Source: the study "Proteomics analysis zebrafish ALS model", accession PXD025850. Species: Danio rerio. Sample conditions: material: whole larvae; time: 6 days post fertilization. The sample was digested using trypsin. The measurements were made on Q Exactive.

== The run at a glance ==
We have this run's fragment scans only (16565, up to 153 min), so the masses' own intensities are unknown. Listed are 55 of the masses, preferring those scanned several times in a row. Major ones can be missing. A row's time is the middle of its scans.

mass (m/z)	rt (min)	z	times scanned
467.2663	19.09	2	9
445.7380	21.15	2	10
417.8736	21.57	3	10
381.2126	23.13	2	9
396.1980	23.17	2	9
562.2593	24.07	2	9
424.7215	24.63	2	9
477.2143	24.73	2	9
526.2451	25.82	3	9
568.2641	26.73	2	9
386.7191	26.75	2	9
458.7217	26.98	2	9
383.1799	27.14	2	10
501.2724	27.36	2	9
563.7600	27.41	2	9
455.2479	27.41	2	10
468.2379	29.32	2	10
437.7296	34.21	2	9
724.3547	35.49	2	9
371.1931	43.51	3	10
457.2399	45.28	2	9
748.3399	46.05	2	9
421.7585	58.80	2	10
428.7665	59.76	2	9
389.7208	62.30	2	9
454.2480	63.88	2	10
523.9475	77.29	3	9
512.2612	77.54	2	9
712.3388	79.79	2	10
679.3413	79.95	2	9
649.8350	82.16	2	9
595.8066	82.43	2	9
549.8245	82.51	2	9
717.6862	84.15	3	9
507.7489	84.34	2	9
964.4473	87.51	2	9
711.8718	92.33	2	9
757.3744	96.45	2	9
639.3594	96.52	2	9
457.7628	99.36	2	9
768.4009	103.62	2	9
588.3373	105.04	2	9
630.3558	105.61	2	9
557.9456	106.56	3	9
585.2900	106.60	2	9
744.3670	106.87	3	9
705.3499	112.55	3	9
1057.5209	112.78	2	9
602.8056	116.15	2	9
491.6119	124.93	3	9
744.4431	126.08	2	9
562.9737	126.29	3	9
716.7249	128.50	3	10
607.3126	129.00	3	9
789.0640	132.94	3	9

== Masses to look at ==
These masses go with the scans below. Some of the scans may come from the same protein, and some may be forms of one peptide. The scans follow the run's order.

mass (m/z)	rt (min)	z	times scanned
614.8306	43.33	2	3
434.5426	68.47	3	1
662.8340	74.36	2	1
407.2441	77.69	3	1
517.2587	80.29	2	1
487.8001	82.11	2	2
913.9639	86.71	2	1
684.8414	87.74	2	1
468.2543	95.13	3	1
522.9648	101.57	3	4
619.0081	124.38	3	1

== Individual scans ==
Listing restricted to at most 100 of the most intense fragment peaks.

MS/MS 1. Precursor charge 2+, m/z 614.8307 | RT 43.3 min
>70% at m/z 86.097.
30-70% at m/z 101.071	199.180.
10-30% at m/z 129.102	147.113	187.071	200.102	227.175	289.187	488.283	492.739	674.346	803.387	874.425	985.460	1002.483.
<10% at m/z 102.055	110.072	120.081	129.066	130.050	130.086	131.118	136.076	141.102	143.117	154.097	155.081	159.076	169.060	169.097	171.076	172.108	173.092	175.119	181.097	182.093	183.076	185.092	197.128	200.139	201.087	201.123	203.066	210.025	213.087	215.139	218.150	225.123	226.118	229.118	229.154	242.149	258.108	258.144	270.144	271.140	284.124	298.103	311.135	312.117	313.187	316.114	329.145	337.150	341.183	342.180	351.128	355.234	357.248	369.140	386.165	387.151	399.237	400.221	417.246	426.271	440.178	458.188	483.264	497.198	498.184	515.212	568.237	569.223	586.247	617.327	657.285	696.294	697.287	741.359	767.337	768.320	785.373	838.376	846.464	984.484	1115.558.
Peptide matches:
1. IIQAEGEAQAAK (confidence 99%)
Explained peaks: imm(L/I) = 86.097, imm(Q) = 101.071, imm(E) = 102.055, y1-H2O+ = 129.102, y1-NH3+ = 130.086, y1+ = 147.113, int. EG-CO = 159.076, int. EG-H2O = 169.060, int. QA-CO = 172.108, int. AE-CO = 173.092, int. AE-H2O = 183.076, int. EG = 187.071, a2+ = 199.180, int. QA = 200.102, y2-H2O+ = 200.139, int. AE = 201.087, y2-NH3+ = 201.123, y2+ = 218.150, b2+ = 227.175, int. IQ = 242.149, int. AEG = 258.108, int. AQA = 271.140, y3+ = 289.187, int. EGE-H2O = 298.103, int. QAE-H2O = 311.135, int. IQA = 313.187, int. EGE = 316.114, int. QAE = 329.145, b3+ = 355.234, int. QAEG = 386.165, int. AEGE = 387.151, y4-H2O+ = 399.237, y4-NH3+ = 400.221, y4+ = 417.246, b4+ = 426.271, y5+ = 488.283, y10-H2O++ = 492.739, y6+ = 617.327, y7+ = 674.346, y8-H2O+ = 785.373, y8+ = 803.387, y9+ = 874.425, y10-NH3+ = 985.460, y10+ = 1002.483, y11+ = 1115.558

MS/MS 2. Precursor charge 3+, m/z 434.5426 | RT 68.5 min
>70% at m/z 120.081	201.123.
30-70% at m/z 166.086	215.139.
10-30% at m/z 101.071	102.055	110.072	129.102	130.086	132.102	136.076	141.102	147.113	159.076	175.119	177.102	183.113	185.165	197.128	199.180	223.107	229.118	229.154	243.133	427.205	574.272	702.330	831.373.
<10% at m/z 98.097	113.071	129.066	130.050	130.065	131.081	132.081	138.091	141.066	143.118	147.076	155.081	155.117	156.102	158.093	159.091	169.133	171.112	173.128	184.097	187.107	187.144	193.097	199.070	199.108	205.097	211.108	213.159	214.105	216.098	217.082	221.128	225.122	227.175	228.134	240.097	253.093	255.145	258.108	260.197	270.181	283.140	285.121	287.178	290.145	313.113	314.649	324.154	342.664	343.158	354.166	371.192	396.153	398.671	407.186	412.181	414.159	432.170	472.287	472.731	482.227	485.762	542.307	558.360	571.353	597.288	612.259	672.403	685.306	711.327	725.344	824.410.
Peptide matches:
1. DLELEQFHDR (confidence 99%)
Explained peaks: imm(Q) = 101.071, imm(E) = 102.055, imm(H) = 110.072, imm(F) = 120.081, y1-NH3+ = 158.093, y1+ = 175.119, a2+ = 201.123, b2-H2O+ = 211.108, y3++ = 214.105, b2+ = 229.118, y2+ = 290.145, y5-H2O++ = 342.664, y5-NH3++ = 343.158, int. LEQ = 371.192, y6-H2O++ = 407.186, y3+ = 427.205, y7++ = 472.731, y4+ = 574.272, y5-NH3+ = 685.306, y5+ = 702.330, y6+ = 831.373

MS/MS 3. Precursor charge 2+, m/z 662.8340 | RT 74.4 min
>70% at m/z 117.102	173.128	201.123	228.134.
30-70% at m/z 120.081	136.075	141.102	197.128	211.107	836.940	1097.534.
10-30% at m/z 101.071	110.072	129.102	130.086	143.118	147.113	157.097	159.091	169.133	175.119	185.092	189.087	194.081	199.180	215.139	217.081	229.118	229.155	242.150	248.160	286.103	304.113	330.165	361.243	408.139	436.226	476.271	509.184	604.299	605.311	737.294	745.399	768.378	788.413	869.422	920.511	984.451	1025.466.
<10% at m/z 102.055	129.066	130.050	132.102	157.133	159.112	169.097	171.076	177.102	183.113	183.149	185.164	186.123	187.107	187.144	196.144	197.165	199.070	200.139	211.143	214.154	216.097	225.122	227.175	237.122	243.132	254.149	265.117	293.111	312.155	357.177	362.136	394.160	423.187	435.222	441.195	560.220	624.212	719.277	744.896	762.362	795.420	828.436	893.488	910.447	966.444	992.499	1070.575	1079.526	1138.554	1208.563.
Peptide matches:
1. VQLDTYEDLTK (confidence 99%)
Explained peaks: imm(Q) = 101.071, imm(E) = 102.055, y1-H2O+ = 129.102, y1-NH3+ = 130.086, imm(Y) = 136.075, y1+ = 147.113, a2+ = 200.139, b2-NH3+ = 211.107, b2+ = 228.134, y2+ = 248.160, int. LDT-H2O = 312.155, int. LDT = 330.165, int. QLD = 357.177, y3+ = 361.243, int. TYE = 394.160, int. YED = 408.139, y4+ = 476.271, int. DTYE = 509.184, y10-H2O++ = 604.299, y5+ = 605.311, y6+ = 768.378, y7+ = 869.422, y8-H2O+ = 966.444, y8+ = 984.451, y9-H2O+ = 1079.526, y9+ = 1097.534, y10-NH3+ = 1208.563

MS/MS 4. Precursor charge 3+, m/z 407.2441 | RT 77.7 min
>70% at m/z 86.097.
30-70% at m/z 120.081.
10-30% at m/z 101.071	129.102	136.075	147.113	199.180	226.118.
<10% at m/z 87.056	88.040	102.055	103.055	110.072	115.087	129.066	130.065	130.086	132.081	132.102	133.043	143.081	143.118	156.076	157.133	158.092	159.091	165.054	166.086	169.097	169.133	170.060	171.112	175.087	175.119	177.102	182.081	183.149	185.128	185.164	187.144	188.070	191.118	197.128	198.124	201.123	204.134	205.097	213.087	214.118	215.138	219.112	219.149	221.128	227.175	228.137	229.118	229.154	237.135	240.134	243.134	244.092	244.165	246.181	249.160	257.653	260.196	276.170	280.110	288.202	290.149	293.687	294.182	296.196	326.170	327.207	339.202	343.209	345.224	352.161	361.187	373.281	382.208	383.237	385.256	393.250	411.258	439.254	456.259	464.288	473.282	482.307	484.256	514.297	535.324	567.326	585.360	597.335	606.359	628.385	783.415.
Peptide matches:
1. FKPQLAAAFVK (confidence 99%)
Explained peaks: imm(L/I) = 86.097, imm(Q) = 101.071, imm(F) = 120.081, y1-H2O+ = 129.102, y1-NH3+ = 130.086, y1+ = 147.113, y3++ = 197.128, int. AAA = 214.118, y2-NH3+ = 229.154, y2+ = 246.181, b2+ = 276.170, int. AAF = 290.149, int. PQL = 339.202, b6++ = 343.209, a3+ = 345.224, int. AAAF = 361.187, y3+ = 393.250, y4+ = 464.288, b4-NH3+ = 484.256, y5+ = 535.324, b5-NH3+ = 597.335, y6+ = 606.359

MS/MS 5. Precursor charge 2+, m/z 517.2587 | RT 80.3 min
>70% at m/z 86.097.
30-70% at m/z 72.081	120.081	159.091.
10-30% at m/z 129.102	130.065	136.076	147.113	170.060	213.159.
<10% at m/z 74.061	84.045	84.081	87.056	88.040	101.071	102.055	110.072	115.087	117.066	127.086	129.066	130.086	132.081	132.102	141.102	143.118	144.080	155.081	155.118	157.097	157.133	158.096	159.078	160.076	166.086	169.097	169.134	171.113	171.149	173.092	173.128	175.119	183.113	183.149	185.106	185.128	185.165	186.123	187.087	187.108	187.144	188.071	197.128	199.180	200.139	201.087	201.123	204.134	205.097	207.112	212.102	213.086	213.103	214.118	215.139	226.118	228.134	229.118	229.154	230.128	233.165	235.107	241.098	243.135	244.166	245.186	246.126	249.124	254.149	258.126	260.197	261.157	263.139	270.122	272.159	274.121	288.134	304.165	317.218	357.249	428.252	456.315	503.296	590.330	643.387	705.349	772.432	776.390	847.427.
Peptide matches:
1. WAADSWGLK (confidence 99%)
Explained peaks: imm(K-NH3) = 84.081, imm(L/I) = 86.097, imm(D) = 88.040, y1-H2O+ = 129.102, y1-NH3+ = 130.086, y1+ = 147.113, imm(W) = 159.091, a2+ = 230.128, b2+ = 258.126, y2+ = 260.197, y3+ = 317.218, y4+ = 503.296, y5+ = 590.330, y6+ = 705.349, y7+ = 776.390, y8+ = 847.427

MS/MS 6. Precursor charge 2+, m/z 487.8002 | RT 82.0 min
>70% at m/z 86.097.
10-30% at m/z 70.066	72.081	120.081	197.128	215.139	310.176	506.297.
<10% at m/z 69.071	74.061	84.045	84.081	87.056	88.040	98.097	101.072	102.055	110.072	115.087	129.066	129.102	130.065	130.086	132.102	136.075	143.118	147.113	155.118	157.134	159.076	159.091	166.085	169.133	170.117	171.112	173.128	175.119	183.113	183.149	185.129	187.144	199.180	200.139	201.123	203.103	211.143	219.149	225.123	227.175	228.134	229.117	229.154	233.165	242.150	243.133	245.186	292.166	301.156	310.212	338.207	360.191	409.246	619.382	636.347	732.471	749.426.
Peptide matches:
1. EILLPVYK (confidence 99%)
Explained peaks: imm(P) = 70.066, imm(V) = 72.081, imm(E-H2O) = 84.045, imm(K-NH3) = 84.081, imm(L/I) = 86.097, a1+ = 102.055, y1-H2O+ = 129.102, y1-NH3+ = 130.086, imm(Y) = 136.075, y1+ = 147.113, int. PV-CO = 169.133, int. LP-CO = 183.149, int. PV = 197.128, int. IL-CO = 199.180, int. LP = 211.143, a2+ = 215.139, b2-H2O+ = 225.123, int. IL = 227.175, b2+ = 243.133, y2-H2O+ = 292.166, y2+ = 310.176, int. LPV = 310.212, b3-H2O+ = 338.207, int. PVY = 360.191, y3+ = 409.246, y4+ = 506.297, y5+ = 619.382, y6+ = 732.471

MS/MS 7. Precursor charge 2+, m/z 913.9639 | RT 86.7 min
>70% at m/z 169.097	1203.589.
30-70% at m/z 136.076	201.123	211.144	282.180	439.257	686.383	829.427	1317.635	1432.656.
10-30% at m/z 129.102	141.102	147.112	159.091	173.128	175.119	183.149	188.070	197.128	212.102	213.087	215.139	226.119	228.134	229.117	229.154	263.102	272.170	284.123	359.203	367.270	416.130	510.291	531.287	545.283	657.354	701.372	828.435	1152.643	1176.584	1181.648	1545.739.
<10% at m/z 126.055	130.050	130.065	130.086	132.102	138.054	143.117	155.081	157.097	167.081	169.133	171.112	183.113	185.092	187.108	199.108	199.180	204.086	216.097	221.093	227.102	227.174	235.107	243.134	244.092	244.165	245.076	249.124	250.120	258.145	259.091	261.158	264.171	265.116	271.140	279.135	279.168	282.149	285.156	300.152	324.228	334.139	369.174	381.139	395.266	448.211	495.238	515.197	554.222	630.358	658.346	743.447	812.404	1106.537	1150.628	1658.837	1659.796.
Peptide matches:
1. APLIDNPNYQGVWSPR (confidence 99%)
Explained peaks: int. GV-CO = 129.102, imm(Y) = 136.076, a2+ = 141.102, int. GV = 157.097, imm(W) = 159.091, int. SP-H2O = 167.081, b2+ = 169.097, y1+ = 175.119, int. PL-CO = 183.149, int. SP = 185.092, int. LI-CO = 199.180, int. ID-CO = 201.123, int. PL = 211.144, int. NP = 212.102, int. LI = 227.174, int. ID = 229.117, b3-H2O+ = 264.171, y2+ = 272.170, b3+ = 282.180, int. QGV = 285.156, int. PLI = 324.228, y3+ = 359.203, a4+ = 367.270, b4+ = 395.266, int. PLID = 439.257, b5+ = 510.291, y4+ = 545.283, y6+ = 701.372, y7-NH3+ = 812.404, y7+ = 829.427, y9+ = 1106.537, y10+ = 1203.589, y11+ = 1317.635, y12+ = 1432.656, y13+ = 1545.739, y14+ = 1658.837

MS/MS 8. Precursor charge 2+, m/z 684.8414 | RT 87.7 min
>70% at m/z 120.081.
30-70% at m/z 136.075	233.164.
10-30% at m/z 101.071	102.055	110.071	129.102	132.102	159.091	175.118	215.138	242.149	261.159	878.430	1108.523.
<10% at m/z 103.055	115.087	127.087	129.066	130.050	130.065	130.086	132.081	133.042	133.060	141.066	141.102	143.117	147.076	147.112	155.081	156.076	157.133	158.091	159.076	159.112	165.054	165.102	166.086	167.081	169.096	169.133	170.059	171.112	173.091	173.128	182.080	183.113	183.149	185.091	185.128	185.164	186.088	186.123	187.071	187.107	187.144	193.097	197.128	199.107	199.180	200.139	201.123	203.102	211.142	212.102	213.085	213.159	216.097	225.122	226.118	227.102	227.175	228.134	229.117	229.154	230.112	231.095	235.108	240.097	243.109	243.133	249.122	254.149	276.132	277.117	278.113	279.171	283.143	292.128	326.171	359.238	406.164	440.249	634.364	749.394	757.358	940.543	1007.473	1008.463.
Peptide matches:
1. FITEEDFQALR (confidence 99%)
Explained peaks: imm(Q) = 101.071, imm(E) = 102.055, imm(F) = 120.081, y1-NH3+ = 158.091, y1+ = 175.118, a2+ = 233.164, b2+ = 261.159, y3+ = 359.238, y5+ = 634.364, y6+ = 749.394, y7+ = 878.430, y8+ = 1007.473, y9+ = 1108.523

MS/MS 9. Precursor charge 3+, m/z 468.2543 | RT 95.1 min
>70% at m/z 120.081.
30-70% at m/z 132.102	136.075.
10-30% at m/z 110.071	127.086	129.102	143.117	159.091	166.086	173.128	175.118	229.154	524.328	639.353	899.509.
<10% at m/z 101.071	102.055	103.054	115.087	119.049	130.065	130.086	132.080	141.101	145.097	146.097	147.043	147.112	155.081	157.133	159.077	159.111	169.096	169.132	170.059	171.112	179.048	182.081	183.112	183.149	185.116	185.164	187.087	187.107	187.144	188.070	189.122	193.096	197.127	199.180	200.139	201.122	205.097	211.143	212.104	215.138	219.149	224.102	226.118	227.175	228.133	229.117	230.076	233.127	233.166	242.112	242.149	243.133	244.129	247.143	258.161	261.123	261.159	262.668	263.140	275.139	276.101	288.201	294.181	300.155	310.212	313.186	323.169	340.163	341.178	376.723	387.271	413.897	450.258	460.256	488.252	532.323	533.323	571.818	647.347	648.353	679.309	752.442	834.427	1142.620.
Peptide matches:
1. YPGSVFIDHVLR (confidence 99%)
Explained peaks: imm(H) = 110.071, imm(F) = 120.081, imm(Y) = 136.075, y1+ = 175.118, int. PGS-H2O = 224.102, int. GSV-H2O = 226.118, a2+ = 233.127, int. PGS = 242.112, int. GSV = 244.129, b2+ = 261.123, y4++ = 262.668, y2+ = 288.201, y6++ = 376.723, y3+ = 387.271, y11+++ = 413.897, y7++ = 450.258, int. PGSVF = 488.252, y4+ = 524.328, y10++ = 571.818, y5+ = 639.353, y6+ = 752.442, y7+ = 899.509, y10+ = 1142.620

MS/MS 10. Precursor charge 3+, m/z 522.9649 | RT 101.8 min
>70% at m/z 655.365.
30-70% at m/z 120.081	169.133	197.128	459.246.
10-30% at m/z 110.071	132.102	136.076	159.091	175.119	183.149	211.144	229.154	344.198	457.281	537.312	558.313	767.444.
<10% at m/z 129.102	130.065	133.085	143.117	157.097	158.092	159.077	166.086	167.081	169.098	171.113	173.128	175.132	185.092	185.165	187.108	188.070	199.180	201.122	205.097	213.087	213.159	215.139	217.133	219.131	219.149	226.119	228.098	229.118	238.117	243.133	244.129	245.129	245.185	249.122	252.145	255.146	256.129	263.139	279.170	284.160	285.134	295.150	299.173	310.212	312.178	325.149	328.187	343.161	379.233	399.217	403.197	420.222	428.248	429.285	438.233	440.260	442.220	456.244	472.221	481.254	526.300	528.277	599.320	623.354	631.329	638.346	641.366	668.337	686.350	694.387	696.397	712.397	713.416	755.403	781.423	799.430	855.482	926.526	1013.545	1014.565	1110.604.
Peptide matches:
1. LPVFPSASLPVFHR (confidence 99%)
Explained peaks: imm(H) = 110.071, imm(F) = 120.081, int. PS-CO = 157.097, y1-NH3+ = 158.092, int. SA = 159.077, int. PS-H2O = 167.081, int. PV-CO = 169.133, int. SL-CO = 173.128, y1+ = 175.119, a2+ = 183.149, int. PS = 185.092, int. PV = 197.128, int. SL = 201.122, b2+ = 211.144, int. FP-CO = 217.133, int. PSA-H2O = 238.117, int. FP = 245.129, int. PSA = 256.129, int. FH = 285.134, y2-NH3+ = 295.150, b3+ = 310.212, y2+ = 312.178, y5++ = 328.187, int. PSAS = 343.161, int. PVF = 344.198, int. FPSA = 403.197, y7++ = 428.248, a4+ = 429.285, y3-NH3+ = 442.220, int. PSASL = 456.244, b4+ = 457.281, y3+ = 459.246, int. PVFH = 481.254, int. PVFPS = 528.277, y4+ = 558.313, int. PVFPSA = 599.320, b6-H2O+ = 623.354, y5-NH3+ = 638.346, b6+ = 641.366, y5+ = 655.365, b7-H2O+ = 694.387, b7+ = 712.397, b8-H2O+ = 781.423, b8+ = 799.430, y7+ = 855.482, y8+ = 926.526, y9+ = 1013.545, y10+ = 1110.604

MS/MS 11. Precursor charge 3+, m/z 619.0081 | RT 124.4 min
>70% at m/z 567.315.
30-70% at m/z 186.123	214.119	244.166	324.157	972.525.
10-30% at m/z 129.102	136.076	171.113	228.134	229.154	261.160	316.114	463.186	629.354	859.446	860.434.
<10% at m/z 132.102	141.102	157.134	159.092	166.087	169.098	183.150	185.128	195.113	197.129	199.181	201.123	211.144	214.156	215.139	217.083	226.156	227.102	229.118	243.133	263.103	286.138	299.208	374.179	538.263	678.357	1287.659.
Peptide matches:
1. IGGVQLDTVLTEGLHFR (confidence 90%)
Explained peaks: b2+ = 171.113, b3+ = 228.134, y5+ = 629.354, y7+ = 859.446, y8+ = 972.525, y11+ = 1287.659

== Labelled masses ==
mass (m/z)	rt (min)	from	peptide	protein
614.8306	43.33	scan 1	IIQAEGEAQAAK	phb2b
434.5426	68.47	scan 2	DLELEQFHDR	clgn
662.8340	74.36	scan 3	VQLDTYEDLTK	slc44a1a
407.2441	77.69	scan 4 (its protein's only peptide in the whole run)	FKPQLAAAFVK	ctsh (rests on one peptide)
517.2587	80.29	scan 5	WAADSWGLK	clgn
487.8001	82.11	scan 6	EILLPVYK	aclya
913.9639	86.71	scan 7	APLIDNPNYQGVWSPR	clgn
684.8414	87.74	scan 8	FITEEDFQALR	cltcb
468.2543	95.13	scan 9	YPGSVFIDHVLR	aclya
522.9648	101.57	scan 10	LPVFPSASLPVFHR	slc44a1a
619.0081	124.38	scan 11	IGGVQLDTVLTEGLHFR	phb2b

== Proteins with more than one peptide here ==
- Scans 1 and 11: 2 peptides of Prohibitin (phb2b, F1R9C6). These scans cover residues 63-79 and 233-244 of its 303 residues.
- Scans 2, 5 and 7: 3 peptides of Calmegin (clgn, Q08BY9). These scans cover residues 174-183, 386-401 and 451-459 of its 630 residues.
- Scans 3 and 10: 2 peptides of Choline transporter-like protein (slc44a1a, F1Q9M4). These scans cover residues 115-125 and 157-170 of its 651 residues.
- Scans 6 and 9: 2 peptides of ATP-citrate synthase isoform X1 (aclya, A0AC58ILN4). These scans cover residues 538-545 and 683-694 of its 1092 residues.